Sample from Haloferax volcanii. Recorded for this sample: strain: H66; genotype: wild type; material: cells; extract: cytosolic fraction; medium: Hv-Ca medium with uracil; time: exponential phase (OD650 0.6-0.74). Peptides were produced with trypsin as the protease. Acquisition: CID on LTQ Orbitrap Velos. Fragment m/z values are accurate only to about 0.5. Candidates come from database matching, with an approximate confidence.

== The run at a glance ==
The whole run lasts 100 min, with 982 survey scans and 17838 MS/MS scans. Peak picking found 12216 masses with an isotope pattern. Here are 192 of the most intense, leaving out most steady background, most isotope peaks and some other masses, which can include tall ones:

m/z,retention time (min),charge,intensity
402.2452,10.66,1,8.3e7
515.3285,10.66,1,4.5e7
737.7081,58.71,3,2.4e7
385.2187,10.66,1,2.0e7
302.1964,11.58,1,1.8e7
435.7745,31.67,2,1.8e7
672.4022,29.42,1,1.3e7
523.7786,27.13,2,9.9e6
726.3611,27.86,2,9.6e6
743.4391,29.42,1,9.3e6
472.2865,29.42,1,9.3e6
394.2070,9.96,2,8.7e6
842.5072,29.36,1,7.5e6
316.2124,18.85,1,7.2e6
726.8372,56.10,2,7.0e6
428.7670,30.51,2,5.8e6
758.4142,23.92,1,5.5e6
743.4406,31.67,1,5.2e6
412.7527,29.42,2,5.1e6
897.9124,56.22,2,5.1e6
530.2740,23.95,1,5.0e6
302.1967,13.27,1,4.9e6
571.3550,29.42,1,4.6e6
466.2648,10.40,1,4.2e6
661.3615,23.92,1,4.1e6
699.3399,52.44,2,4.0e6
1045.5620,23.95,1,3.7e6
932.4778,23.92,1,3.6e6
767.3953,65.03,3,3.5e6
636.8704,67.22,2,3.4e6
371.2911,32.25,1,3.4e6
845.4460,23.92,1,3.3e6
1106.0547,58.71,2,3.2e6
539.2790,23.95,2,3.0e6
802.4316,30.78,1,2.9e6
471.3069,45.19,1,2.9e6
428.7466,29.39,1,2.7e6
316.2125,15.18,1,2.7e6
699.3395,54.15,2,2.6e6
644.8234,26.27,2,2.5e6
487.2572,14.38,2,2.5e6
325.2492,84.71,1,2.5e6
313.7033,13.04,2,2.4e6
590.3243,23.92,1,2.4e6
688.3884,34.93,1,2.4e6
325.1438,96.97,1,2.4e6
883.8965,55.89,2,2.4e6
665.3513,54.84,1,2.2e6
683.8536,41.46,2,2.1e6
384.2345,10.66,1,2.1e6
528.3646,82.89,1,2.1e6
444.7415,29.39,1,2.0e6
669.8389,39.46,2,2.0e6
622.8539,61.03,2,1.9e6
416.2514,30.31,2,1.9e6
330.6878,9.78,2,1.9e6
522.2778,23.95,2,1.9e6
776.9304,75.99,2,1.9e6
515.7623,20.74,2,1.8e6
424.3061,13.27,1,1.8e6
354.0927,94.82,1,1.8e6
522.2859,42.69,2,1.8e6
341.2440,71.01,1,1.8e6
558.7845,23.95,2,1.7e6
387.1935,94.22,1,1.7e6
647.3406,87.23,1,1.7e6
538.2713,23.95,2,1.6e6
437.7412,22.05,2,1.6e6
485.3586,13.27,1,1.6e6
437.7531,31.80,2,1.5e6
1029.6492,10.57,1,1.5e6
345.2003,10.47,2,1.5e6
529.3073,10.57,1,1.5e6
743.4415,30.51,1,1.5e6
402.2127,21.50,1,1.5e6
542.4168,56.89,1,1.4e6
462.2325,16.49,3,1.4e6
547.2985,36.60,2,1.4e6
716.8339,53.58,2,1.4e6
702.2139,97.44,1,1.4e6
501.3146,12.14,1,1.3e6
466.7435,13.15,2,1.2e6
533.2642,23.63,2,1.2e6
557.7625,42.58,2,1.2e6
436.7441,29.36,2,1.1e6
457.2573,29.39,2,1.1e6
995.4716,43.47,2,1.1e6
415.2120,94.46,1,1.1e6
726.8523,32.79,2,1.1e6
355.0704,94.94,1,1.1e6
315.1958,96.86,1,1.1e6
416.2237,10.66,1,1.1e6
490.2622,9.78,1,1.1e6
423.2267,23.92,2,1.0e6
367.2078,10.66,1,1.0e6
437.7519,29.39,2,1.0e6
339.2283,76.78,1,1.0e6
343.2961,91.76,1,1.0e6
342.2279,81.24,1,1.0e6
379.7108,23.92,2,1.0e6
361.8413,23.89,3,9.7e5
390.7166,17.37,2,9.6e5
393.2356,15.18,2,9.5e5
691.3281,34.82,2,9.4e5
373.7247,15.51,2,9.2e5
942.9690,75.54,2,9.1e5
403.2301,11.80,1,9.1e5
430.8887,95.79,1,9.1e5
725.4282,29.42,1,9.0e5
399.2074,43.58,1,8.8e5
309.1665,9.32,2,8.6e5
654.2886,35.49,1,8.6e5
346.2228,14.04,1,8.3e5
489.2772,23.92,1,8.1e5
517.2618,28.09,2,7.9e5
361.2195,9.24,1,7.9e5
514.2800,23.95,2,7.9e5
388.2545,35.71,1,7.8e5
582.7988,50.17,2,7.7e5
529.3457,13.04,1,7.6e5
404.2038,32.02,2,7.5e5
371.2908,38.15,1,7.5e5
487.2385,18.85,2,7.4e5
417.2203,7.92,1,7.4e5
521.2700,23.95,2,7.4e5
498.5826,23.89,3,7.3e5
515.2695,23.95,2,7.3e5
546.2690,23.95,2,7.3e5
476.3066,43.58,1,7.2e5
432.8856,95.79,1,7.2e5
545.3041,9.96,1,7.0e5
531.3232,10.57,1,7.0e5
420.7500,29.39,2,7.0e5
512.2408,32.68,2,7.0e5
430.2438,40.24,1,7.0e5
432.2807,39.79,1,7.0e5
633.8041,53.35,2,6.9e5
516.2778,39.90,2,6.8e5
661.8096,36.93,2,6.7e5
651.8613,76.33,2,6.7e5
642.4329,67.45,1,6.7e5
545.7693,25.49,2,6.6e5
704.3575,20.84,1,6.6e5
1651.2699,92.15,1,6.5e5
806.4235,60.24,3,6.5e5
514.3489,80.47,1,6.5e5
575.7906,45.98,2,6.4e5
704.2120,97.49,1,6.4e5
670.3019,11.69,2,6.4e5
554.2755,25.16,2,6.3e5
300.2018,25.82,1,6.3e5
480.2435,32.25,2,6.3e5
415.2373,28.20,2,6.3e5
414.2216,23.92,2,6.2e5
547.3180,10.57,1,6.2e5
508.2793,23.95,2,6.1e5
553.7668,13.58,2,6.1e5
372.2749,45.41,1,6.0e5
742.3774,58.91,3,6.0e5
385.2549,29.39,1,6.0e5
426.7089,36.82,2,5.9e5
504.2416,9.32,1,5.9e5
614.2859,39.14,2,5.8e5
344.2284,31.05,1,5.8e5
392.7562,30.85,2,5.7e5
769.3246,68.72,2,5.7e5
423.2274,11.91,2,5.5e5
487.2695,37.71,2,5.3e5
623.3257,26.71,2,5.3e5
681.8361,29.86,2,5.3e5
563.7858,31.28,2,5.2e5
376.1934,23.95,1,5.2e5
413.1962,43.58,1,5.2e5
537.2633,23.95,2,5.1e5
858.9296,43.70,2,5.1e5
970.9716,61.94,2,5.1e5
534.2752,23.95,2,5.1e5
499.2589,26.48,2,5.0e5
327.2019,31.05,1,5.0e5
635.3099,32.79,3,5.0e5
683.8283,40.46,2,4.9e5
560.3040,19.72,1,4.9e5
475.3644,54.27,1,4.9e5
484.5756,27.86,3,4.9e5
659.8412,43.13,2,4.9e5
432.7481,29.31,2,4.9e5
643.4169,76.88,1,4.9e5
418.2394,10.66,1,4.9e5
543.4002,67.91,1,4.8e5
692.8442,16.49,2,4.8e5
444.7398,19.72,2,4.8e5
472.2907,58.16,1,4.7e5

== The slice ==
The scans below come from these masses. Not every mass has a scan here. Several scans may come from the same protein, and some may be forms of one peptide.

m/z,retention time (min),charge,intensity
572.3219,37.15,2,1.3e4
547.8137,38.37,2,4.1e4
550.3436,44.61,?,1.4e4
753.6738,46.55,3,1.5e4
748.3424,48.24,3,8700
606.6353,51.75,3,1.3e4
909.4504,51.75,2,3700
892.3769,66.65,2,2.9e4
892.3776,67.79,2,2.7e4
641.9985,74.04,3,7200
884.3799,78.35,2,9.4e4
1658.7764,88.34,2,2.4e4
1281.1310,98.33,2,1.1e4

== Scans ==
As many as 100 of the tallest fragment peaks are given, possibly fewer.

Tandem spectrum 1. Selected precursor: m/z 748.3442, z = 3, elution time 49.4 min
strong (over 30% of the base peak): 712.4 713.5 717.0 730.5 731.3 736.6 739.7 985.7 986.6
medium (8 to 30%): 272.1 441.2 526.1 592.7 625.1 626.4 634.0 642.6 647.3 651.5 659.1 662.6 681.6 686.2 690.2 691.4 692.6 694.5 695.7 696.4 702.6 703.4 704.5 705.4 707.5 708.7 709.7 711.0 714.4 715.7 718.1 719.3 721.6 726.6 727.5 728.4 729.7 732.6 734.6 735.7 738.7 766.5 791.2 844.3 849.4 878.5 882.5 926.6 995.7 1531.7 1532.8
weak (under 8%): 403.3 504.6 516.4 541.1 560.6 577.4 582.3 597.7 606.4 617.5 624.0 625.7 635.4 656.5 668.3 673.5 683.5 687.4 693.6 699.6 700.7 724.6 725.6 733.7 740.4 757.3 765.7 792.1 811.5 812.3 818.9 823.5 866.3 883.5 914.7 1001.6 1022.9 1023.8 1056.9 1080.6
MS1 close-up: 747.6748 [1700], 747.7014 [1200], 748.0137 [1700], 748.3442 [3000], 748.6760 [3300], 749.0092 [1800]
Ranking:
1. MDDDGEQDDKVIAVPVEDPR, probability 0.90
Protein: Inorganic pyrophosphatase (ipp, D4GT97)
Peaks accounted for: 272.1 -> y2; 516.4 -> y4; 712.4 -> y6; 811.5 -> y7; 882.5 -> y8; 995.7 -> y9; 625.1 -> b11^2; 681.6 -> b12^2; 717.0 -> b13^2; 1531.7 -> b14; 766.5 -> b14^2; 986.6 -> b18^2; 694.5 -> y6-H2O; 791.2 -> y14^2 or b7; 713.5 -> y6 M+1; 883.5 -> y8 M+1; 1532.8 -> b14 M+1

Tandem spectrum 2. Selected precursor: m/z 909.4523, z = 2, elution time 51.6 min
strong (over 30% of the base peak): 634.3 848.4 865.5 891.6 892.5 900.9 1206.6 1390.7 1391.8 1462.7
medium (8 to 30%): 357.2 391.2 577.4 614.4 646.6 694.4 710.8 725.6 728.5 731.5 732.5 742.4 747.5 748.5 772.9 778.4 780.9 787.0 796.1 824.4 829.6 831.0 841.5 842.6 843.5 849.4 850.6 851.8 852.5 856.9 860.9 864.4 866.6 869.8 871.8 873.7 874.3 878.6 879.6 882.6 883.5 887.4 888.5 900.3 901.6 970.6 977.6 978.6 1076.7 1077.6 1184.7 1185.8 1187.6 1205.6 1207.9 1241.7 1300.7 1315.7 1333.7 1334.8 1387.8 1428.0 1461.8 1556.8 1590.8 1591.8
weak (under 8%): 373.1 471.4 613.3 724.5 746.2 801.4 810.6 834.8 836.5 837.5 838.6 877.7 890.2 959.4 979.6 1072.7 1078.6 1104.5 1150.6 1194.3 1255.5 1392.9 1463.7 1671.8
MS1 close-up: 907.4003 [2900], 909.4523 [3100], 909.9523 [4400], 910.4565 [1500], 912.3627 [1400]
Ranking:
1. NLEAGKEVETLGWEDK, probability 0.99
Protein: Inorganic pyrophosphatase (ipp, D4GT97)
Peaks accounted for: 391.2 -> y3; 577.4 -> y4; 634.3 -> y5; 747.5 -> y6; 848.4 -> y7; 977.6 -> y8; 1076.7 -> y9; 1205.6 -> y10; 1333.7 -> y11; 1390.7 -> y12; 1461.8 -> y13; 731.5 -> y13^2; 1590.8 -> y14; 796.1 -> y14^2; 852.5 -> y15^2; 357.2 -> b3; 613.3 -> b6; 742.4 -> b7; 841.5 -> b8; 970.6 -> b9; 1184.7 -> b11; 1241.7 -> b12; 1556.8 -> b14; 1671.8 -> b15; 836.5 -> b15^2; 959.4 -> y8-H2O; 1187.6 -> y10-H2O; 1315.7 -> y11-H2O; 724.5 -> b7-H2O; 824.4 -> b8-NH3; 900.9 -> precursor-H2O^2; 748.5 -> y6 M+1; 842.6 -> b8 M+1; 849.4 -> y7 M+1; 978.6 -> y8 M+1; 1077.6 -> y9 M+1; 1185.8 -> b11 M+1; 1334.8 -> y11 M+1; 1591.8 -> y14 M+1

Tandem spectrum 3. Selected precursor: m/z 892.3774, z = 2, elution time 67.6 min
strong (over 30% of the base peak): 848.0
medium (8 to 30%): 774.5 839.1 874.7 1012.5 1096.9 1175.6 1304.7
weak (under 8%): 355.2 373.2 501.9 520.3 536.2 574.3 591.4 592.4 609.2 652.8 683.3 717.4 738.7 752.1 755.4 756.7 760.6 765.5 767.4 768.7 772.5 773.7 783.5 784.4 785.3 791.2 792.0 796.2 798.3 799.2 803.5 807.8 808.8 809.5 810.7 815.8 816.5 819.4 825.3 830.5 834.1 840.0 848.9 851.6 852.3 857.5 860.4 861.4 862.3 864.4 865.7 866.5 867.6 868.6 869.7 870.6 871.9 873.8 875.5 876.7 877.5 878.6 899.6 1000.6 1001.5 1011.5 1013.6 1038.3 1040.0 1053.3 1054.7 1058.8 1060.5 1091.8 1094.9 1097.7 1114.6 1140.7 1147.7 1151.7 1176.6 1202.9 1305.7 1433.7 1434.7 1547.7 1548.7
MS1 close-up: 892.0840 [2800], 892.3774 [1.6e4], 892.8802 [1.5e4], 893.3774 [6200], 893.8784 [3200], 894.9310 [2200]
Ranking:
1. DAIEHAM(ox)DLYEENFA, probability 0.99
Protein: Inorganic pyrophosphatase (ipp, D4GT97)
Peaks accounted for: 609.2 -> y5; 772.5 -> y6; 784.4 -> b7; 1012.5 -> b9; 1175.6 -> b10; 1304.7 -> b11; 652.8 -> b11^2; 1433.7 -> b12; 717.4 -> b12^2; 1547.7 -> b13; 774.5 -> b13^2; 848.0 -> b14^2; 592.4 -> y5-NH3; 839.1 -> b14-H2O^2; 785.3 -> b7 M+1; 1013.6 -> b9 M+1; 1176.6 -> b10 M+1; 1305.7 -> b11 M+1; 1434.7 -> b12 M+1; 1548.7 -> b13 M+1

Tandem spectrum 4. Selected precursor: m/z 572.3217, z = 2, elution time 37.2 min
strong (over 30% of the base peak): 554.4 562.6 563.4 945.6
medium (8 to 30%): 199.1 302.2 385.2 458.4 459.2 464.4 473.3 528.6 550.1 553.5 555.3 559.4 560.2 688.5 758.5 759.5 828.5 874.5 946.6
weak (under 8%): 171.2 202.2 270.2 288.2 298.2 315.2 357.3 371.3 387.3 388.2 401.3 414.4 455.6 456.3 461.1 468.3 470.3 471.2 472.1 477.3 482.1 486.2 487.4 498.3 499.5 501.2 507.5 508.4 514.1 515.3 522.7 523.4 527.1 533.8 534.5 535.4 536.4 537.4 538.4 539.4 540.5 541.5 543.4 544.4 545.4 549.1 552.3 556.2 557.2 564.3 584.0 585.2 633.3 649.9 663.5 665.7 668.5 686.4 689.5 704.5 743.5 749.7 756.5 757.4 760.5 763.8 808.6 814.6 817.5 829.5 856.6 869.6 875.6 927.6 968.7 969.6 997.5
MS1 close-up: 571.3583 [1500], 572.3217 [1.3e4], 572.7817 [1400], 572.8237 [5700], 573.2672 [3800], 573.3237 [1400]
Ranking:
1. VVADAETGLIR, probability 0.99
Protein: Cyclase family protein (JK351_04795, A0A8T5CLH4)
Peaks accounted for: 288.2 -> y2; 401.3 -> y3; 458.4 -> y4; 559.4 -> y5; 688.5 -> y6; 759.5 -> y7; 874.5 -> y8; 945.6 -> y9; 473.3 -> y9^2; 199.1 -> b2; 385.2 -> b4; 456.3 -> b5; 585.2 -> b6; 686.4 -> b7; 969.6 -> b10; 927.6 -> y9-H2O; 464.4 -> y9-H2O^2; 171.2 -> a2; 357.3 -> a4; 828.5 -> a9; 563.4 -> precursor-H2O^2; 560.2 -> y5 M+1; 689.5 -> y6 M+1; 760.5 -> y7 M+1; 875.6 -> y8 M+1; 946.6 -> y9 M+1

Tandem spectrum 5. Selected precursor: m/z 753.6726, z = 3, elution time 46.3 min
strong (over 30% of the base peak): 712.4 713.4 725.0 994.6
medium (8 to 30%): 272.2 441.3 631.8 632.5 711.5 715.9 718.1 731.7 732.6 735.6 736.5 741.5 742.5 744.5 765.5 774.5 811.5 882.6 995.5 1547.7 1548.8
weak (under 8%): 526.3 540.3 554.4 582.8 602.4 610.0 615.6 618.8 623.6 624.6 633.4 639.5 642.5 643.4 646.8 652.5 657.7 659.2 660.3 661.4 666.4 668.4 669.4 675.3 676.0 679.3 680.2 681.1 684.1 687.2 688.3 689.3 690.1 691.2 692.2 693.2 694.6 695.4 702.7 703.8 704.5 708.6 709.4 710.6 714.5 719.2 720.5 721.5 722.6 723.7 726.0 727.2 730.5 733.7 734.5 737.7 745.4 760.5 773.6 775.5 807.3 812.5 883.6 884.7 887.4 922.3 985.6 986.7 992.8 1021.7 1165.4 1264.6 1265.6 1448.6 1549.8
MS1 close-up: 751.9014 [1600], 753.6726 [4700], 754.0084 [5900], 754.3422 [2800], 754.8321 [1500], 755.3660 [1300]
Against scan 1, the neutral mass is about 15.99 Da heavier. Recurring here: that scan's y2, y6, y7 and y8. Moved by the same mass, divided by the ion's charge: that scan's b12^2 to 689.3, b13^2 to 725.0, b14 to 1547.7, b14^2 to 774.5, b18^2 to 994.6.
Ranking:
1. M(ox)DDDGEQDDKVIAVPVEDPR, probability 0.99
Protein: Inorganic pyrophosphatase (ipp, D4GT97)
Peaks accounted for: 272.2 -> y2; 712.4 -> y6; 811.5 -> y7; 882.6 -> y8; 679.3 -> b6; 807.3 -> b7; 922.3 -> b8; 1165.4 -> b10; 1264.6 -> b11; 632.5 -> b11^2; 689.3 -> b12^2; 1448.6 -> b13; 725.0 -> b13^2; 1547.7 -> b14; 774.5 -> b14^2; 994.6 -> b18^2; 695.4 -> y6-NH3; 718.1 -> y13-H2O^2; 715.9 -> b13-H2O^2; 765.5 -> b14-H2O^2; 713.4 -> y6 M+1; 812.5 -> y7 M+1; 883.6 -> y8 M+1; 1265.6 -> b11 M+1; 1548.8 -> b14 M+1

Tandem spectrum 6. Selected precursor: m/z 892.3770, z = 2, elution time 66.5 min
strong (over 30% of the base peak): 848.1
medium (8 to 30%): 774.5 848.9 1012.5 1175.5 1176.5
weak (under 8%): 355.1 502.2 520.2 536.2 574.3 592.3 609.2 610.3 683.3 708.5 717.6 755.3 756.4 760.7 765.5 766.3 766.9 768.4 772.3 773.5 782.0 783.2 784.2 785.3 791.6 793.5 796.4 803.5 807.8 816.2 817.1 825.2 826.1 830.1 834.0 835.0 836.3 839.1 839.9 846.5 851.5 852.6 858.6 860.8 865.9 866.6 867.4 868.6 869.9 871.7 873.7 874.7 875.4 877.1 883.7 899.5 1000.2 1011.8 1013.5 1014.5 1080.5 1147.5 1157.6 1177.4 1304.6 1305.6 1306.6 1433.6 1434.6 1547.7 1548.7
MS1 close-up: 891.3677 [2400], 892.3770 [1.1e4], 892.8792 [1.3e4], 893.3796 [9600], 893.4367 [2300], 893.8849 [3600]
Same precursor as scan 3. The peaks in common include scan 3's b10, b11, b12, b13, b13^2, b14^2, y5 and y6.
Ranking:
1. DAIEHAM(ox)DLYEENFA, probability 0.99
Protein: Inorganic pyrophosphatase (ipp, D4GT97)
Peaks accounted for: 609.2 -> y5; 772.3 -> y6; 784.2 -> b7; 1012.5 -> b9; 1175.5 -> b10; 1304.6 -> b11; 1433.6 -> b12; 1547.7 -> b13; 774.5 -> b13^2; 848.1 -> b14^2; 755.3 -> y6-NH3; 610.3 -> y5 M+1; 756.4 -> y6-NH3 M+1; 785.3 -> b7 M+1; 1013.5 -> b9 M+1; 1176.5 -> b10 M+1; 1305.6 -> b11 M+1; 1434.6 -> b12 M+1; 1548.7 -> b13 M+1

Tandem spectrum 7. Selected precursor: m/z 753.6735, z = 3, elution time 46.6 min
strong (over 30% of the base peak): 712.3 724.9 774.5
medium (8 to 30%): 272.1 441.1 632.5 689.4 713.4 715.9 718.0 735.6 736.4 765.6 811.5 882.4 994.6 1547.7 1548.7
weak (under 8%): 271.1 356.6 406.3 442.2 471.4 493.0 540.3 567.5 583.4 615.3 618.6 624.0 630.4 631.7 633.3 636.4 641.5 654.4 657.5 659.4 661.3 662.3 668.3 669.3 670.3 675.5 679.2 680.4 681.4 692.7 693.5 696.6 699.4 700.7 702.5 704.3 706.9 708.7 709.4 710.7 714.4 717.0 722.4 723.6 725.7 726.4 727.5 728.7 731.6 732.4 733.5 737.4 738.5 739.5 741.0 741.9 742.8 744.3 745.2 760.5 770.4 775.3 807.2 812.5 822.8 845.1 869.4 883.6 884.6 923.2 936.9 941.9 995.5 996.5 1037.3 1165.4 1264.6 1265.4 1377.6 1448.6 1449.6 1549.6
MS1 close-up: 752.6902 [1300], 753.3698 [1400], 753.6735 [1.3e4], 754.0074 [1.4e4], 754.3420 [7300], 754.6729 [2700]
The same precursor as scan 5 and at about the same time. Shared peaks include that scan's b13^2, b14, b14^2, b18^2, y2, y6, y7 and y8.
Ranking:
1. M(ox)DDDGEQDDKVIAVPVEDPR, probability 0.99
Protein: Inorganic pyrophosphatase (ipp, D4GT97)
Peaks accounted for: 272.1 -> y2; 615.3 -> y5; 712.3 -> y6; 811.5 -> y7; 882.4 -> y8; 679.2 -> b6; 807.2 -> b7; 1037.3 -> b9; 1165.4 -> b10; 1264.6 -> b11; 632.5 -> b11^2; 1377.6 -> b12; 689.4 -> b12^2; 1448.6 -> b13; 724.9 -> b13^2; 1547.7 -> b14; 774.5 -> b14^2; 936.9 -> b17^2; 994.6 -> b18^2; 718.0 -> y13-H2O^2; 715.9 -> b13-H2O^2; 765.6 -> b14-H2O^2; 713.4 -> y6 M+1; 812.5 -> y7 M+1; 883.6 -> y8 M+1; 1265.4 -> b11 M+1; 1449.6 -> b13 M+1; 1548.7 -> b14 M+1

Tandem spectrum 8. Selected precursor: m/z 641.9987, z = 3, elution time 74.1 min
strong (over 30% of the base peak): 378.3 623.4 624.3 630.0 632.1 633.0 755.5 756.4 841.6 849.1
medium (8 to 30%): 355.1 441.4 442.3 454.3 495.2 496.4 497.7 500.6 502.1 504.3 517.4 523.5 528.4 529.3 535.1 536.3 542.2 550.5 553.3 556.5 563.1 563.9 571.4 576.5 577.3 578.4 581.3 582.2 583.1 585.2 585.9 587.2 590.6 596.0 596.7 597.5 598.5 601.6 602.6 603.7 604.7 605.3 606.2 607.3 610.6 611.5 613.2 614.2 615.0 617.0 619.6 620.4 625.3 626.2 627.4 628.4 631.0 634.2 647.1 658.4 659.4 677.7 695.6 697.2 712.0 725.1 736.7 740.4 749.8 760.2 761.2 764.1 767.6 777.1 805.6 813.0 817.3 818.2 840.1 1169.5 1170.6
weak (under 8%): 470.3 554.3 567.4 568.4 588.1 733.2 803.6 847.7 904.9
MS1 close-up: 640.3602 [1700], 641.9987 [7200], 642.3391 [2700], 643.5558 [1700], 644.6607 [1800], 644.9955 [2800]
Ranking:
1. NKYEYDKDIPGVVLDR, probability 0.99
Protein: Inorganic pyrophosphatase (ipp, D4GT97)
Peaks accounted for: 658.4 -> y6; 755.5 -> y7; 556.5 -> y10^2; 695.6 -> y12^2; 760.2 -> y13^2; 841.6 -> y14^2; 1169.5 -> b9; 712.0 -> b12^2; 378.3 -> a3 or y7^2; 659.4 -> y6 M+1; 756.4 -> y7 M+1; 1170.6 -> b9 M+1

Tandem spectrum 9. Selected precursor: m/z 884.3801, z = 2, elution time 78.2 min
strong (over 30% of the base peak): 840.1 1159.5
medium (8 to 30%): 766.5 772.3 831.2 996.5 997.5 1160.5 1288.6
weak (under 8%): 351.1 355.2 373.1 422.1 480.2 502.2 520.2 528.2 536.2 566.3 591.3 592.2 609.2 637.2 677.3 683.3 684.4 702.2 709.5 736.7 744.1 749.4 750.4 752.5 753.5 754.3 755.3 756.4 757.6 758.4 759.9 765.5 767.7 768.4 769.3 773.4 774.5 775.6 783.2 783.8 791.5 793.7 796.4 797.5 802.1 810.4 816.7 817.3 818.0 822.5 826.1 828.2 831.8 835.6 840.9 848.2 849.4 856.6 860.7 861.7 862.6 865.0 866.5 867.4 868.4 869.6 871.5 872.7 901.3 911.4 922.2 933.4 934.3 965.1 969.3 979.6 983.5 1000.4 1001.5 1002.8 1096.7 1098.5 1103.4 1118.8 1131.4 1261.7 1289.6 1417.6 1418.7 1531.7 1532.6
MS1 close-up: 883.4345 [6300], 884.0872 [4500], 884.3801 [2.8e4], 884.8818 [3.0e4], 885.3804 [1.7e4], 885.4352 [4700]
Against scan 6, this peptide measures about 15.99 Da lighter. Recurring here: scan 6's y5 and y6. Moved by the same mass: scan 6's b7 to 768.4, b9 to 996.5, b10 to 1159.5, b11 to 1288.6, b12 to 1417.6.
Ranking:
1. DAIEHAMDLYEENFA, probability 0.99
Protein: Inorganic pyrophosphatase (ipp, D4GT97)
Peaks accounted for: 609.2 -> y5; 772.3 -> y6; 1000.4 -> y8; 768.4 -> b7; 996.5 -> b9; 1159.5 -> b10; 1288.6 -> b11; 1417.6 -> b12; 1531.7 -> b13; 766.5 -> b13^2; 840.1 -> b14^2; 755.3 -> y6-NH3; 818.0 -> y14-H2O^2; 756.4 -> y6-NH3 M+1; 769.3 -> b7 M+1; 773.4 -> y6 M+1; 997.5 -> b9 M+1; 1001.5 -> y8 M+1; 1160.5 -> b10 M+1; 1289.6 -> b11 M+1; 1418.7 -> b12 M+1; 1532.6 -> b13 M+1

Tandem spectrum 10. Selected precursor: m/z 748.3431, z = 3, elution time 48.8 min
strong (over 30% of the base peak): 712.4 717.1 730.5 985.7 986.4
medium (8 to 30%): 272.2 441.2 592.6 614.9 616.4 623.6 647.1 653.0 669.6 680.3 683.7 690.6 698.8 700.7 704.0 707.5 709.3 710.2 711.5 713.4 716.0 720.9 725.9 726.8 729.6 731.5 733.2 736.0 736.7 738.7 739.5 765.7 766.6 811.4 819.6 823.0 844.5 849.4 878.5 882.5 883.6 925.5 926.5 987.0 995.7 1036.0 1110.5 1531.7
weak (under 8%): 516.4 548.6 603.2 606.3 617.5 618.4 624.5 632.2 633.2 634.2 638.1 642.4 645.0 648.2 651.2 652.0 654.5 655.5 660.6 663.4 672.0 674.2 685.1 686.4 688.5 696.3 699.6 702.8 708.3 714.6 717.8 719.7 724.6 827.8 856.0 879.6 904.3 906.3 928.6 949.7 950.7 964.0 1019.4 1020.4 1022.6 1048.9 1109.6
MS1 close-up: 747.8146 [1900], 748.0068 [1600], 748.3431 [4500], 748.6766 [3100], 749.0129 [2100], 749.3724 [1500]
Same precursor as scan 1. Recurring here: scan 1's b14^2, b18^2, y2, y4, y6, y7, y8 and y9.
Ranking:
1. MDDDGEQDDKVIAVPVEDPR, probability 0.99
Protein: Inorganic pyrophosphatase (ipp, D4GT97)
Peaks accounted for: 272.2 -> y2; 516.4 -> y4; 712.4 -> y6; 811.4 -> y7; 882.5 -> y8; 995.7 -> y9; 669.6 -> y12^2; 663.4 -> b6; 906.3 -> b8; 717.1 -> b13^2; 1531.7 -> b14; 766.6 -> b14^2; 986.4 -> b18^2; 713.4 -> y6 M+1

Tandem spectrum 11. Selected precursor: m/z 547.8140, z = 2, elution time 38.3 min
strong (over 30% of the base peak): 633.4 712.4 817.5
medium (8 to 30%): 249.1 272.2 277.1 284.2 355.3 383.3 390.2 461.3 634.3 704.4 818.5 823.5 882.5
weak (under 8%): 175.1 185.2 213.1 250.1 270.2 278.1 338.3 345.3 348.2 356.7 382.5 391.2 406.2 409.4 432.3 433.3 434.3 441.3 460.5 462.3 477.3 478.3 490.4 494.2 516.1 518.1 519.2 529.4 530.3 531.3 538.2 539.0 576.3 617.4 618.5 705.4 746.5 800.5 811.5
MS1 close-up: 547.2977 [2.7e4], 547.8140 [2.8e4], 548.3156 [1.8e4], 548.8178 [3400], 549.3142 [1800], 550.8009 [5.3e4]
Against scan 10, this peptide measures about 1148.39 Da lighter. The peaks in common include scan 10's y2, y6, y7 and y8. Moved by the same mass: that scan's b14 to 383.3 (b4 here).
Ranking:
1. VIAVPVEDPR, probability 0.99
Protein: Inorganic pyrophosphatase (ipp, D4GT97)
Peaks accounted for: 175.1 -> y1; 272.2 -> y2; 712.4 -> y6; 356.7 -> y6^2; 811.5 -> y7; 882.5 -> y8; 213.1 -> b2; 284.2 -> b3; 383.3 -> b4; 823.5 -> b8; 185.2 -> a2; 355.3 -> a4

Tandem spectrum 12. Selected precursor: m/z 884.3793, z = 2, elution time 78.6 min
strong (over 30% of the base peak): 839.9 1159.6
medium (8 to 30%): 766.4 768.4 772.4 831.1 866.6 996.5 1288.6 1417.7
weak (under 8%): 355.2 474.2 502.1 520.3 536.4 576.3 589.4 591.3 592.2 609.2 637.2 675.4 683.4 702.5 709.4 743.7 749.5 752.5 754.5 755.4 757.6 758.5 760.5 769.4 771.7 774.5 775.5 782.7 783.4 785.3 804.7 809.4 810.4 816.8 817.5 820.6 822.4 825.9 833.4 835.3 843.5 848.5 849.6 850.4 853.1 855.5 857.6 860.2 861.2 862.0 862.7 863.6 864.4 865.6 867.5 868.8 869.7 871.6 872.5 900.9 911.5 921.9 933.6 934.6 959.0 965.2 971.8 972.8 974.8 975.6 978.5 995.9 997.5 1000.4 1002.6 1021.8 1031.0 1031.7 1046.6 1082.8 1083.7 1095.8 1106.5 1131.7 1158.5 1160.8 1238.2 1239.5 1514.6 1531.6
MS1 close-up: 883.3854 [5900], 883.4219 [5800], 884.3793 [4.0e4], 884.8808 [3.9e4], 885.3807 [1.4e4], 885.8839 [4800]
The same precursor as scan 9 and at about the same time. Recurring here: scan 9's b10, b11, b12, b13, b13^2, b14^2, y6 and y8.
Ranking:
1. DAIEHAMDLYEENFA, probability 0.99
Protein: Inorganic pyrophosphatase (ipp, D4GT97)
Peaks accounted for: 772.4 -> y6; 1000.4 -> y8; 768.4 -> b7; 996.5 -> b9; 1159.6 -> b10; 1288.6 -> b11; 1417.7 -> b12; 1531.6 -> b13; 766.4 -> b13^2; 839.9 -> b14^2; 591.3 -> y5-H2O; 755.4 -> y6-NH3; 978.5 -> b9-H2O; 1514.6 -> b13-NH3; 831.1 -> b14-H2O^2; 855.5 -> a8; 769.4 -> b7 M+1; 997.5 -> b9 M+1

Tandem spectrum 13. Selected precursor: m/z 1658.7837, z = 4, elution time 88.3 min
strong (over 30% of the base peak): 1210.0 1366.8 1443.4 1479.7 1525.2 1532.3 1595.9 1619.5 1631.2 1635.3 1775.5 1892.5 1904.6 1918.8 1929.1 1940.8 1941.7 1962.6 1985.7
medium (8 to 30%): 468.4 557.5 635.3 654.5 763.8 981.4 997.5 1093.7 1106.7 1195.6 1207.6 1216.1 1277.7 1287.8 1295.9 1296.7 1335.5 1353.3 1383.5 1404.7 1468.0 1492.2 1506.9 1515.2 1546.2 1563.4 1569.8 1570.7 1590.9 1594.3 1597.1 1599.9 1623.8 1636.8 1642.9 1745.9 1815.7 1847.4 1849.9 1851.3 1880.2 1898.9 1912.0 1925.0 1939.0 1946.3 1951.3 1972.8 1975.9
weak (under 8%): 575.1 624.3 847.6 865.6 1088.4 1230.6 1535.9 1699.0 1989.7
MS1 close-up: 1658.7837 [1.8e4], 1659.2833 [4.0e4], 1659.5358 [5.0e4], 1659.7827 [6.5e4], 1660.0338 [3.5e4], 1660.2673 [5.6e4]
Ranking: none found

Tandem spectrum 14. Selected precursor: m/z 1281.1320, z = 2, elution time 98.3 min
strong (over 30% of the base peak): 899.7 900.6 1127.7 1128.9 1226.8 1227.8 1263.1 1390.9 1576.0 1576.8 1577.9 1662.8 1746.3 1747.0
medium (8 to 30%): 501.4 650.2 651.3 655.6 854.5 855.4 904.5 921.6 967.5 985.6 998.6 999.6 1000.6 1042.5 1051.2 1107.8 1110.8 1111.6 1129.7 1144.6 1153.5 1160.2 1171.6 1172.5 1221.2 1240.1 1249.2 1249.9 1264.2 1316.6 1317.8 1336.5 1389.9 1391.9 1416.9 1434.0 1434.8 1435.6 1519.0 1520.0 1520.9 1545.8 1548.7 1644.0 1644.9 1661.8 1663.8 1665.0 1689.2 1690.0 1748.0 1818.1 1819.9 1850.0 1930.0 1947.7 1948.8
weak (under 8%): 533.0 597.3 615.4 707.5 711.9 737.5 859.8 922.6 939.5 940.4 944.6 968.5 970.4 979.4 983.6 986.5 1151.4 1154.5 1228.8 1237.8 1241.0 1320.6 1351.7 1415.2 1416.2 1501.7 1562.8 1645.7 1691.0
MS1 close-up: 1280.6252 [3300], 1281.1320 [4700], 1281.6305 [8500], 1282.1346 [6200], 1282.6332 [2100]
Ranking: not identified

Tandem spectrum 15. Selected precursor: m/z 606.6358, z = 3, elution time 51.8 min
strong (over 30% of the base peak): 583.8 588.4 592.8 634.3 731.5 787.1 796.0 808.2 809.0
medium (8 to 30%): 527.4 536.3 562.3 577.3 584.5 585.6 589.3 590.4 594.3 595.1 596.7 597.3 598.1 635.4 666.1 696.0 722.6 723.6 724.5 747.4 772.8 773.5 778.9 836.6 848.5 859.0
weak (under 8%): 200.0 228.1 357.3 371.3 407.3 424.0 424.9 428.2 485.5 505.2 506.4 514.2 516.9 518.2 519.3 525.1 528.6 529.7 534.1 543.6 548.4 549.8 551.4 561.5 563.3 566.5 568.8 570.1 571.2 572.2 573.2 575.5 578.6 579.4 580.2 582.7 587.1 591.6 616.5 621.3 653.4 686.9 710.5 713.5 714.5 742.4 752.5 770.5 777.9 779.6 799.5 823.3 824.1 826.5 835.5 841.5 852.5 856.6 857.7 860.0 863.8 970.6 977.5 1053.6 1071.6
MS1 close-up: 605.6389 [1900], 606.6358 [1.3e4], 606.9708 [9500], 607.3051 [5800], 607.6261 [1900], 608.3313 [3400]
Same neutral mass as scan 2, at another charge and at about the same time. Recurring here: scan 2's b15^2, y4, y5, y6, y7, y8, y13^2 and y14^2.
Ranking:
1. NLEAGKEVETLGWEDK, probability 0.99
Protein: Inorganic pyrophosphatase (ipp, D4GT97)
Peaks accounted for: 577.3 -> y4; 634.3 -> y5; 747.4 -> y6; 848.5 -> y7; 977.5 -> y8; 696.0 -> y12^2; 731.5 -> y13^2; 796.0 -> y14^2; 228.1 -> b2; 357.3 -> b3; 428.2 -> b4; 742.4 -> b7; 841.5 -> b8; 970.6 -> b9; 1071.6 -> b10; 536.3 -> b10^2; 592.8 -> b11^2; 778.9 -> b14^2; 836.6 -> b15^2; 594.3 -> y10-H2O^2; 722.6 -> y13-H2O^2; 787.1 -> y14-H2O^2; 527.4 -> b10-H2O^2; 583.8 -> b11-H2O^2; 635.4 -> y5 M+1

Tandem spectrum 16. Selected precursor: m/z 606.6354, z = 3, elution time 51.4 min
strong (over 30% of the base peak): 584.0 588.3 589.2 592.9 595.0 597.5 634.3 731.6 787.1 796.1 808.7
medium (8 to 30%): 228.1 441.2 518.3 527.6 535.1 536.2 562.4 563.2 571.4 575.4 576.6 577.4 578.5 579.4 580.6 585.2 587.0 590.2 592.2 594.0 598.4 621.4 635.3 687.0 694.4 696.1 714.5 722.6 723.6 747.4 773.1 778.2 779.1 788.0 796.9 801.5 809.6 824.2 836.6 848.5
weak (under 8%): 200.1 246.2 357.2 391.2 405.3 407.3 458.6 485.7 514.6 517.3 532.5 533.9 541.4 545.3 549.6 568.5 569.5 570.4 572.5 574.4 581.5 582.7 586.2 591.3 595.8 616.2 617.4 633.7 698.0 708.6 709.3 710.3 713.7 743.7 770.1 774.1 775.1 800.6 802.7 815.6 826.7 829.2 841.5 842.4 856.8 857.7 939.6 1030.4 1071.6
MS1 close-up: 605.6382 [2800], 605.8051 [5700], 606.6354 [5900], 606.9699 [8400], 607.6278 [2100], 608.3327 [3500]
Same precursor as scan 15 and at about the same time. Recurring here: scan 15's b15^2, y4, y5, y6, y7, y12^2, y13^2 and y14^2.
Ranking:
1. NLEAGKEVETLGWEDK, probability 0.99
Protein: Inorganic pyrophosphatase (ipp, D4GT97)
Peaks accounted for: 391.2 -> y3; 577.4 -> y4; 634.3 -> y5; 747.4 -> y6; 848.5 -> y7; 696.1 -> y12^2; 731.6 -> y13^2; 796.1 -> y14^2; 228.1 -> b2; 357.2 -> b3; 841.5 -> b8; 1071.6 -> b10; 536.2 -> b10^2; 592.9 -> b11^2; 621.4 -> b12^2; 714.5 -> b13^2; 779.1 -> b14^2; 836.6 -> b15^2; 787.1 -> y14-H2O^2; 584.0 -> b11-H2O^2; 200.1 -> a2; 635.3 -> y5 M+1

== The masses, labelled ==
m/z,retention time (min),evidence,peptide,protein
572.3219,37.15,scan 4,VVADAETGLIR,Cyclase family protein (A0A8T5CLH4)
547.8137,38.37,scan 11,VIAVPVEDPR,ipp
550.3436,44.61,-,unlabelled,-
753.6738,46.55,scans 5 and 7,M(ox)DDDGEQDDKVIAVPVEDPR,ipp
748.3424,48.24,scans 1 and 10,MDDDGEQDDKVIAVPVEDPR,ipp
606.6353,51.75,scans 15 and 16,NLEAGKEVETLGWEDK,ipp
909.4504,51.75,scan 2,NLEAGKEVETLGWEDK,ipp
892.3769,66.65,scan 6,DAIEHAM(ox)DLYEENFA,ipp
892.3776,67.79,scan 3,DAIEHAM(ox)DLYEENFA,ipp
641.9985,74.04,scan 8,NKYEYDKDIPGVVLDR,ipp
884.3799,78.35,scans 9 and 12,DAIEHAMDLYEENFA,ipp
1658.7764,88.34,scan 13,unlabelled,-
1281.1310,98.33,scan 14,unlabelled,-

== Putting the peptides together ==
- Scans 1, 2, 3, 5, 6, 7, 8, 9, 10, 11, 12, 15 and 16: 5 peptides of Inorganic pyrophosphatase (ipp, D4GT97). These scans cover residues 30-45, 97-116, 143-158 and 163-177 of its 177 residues.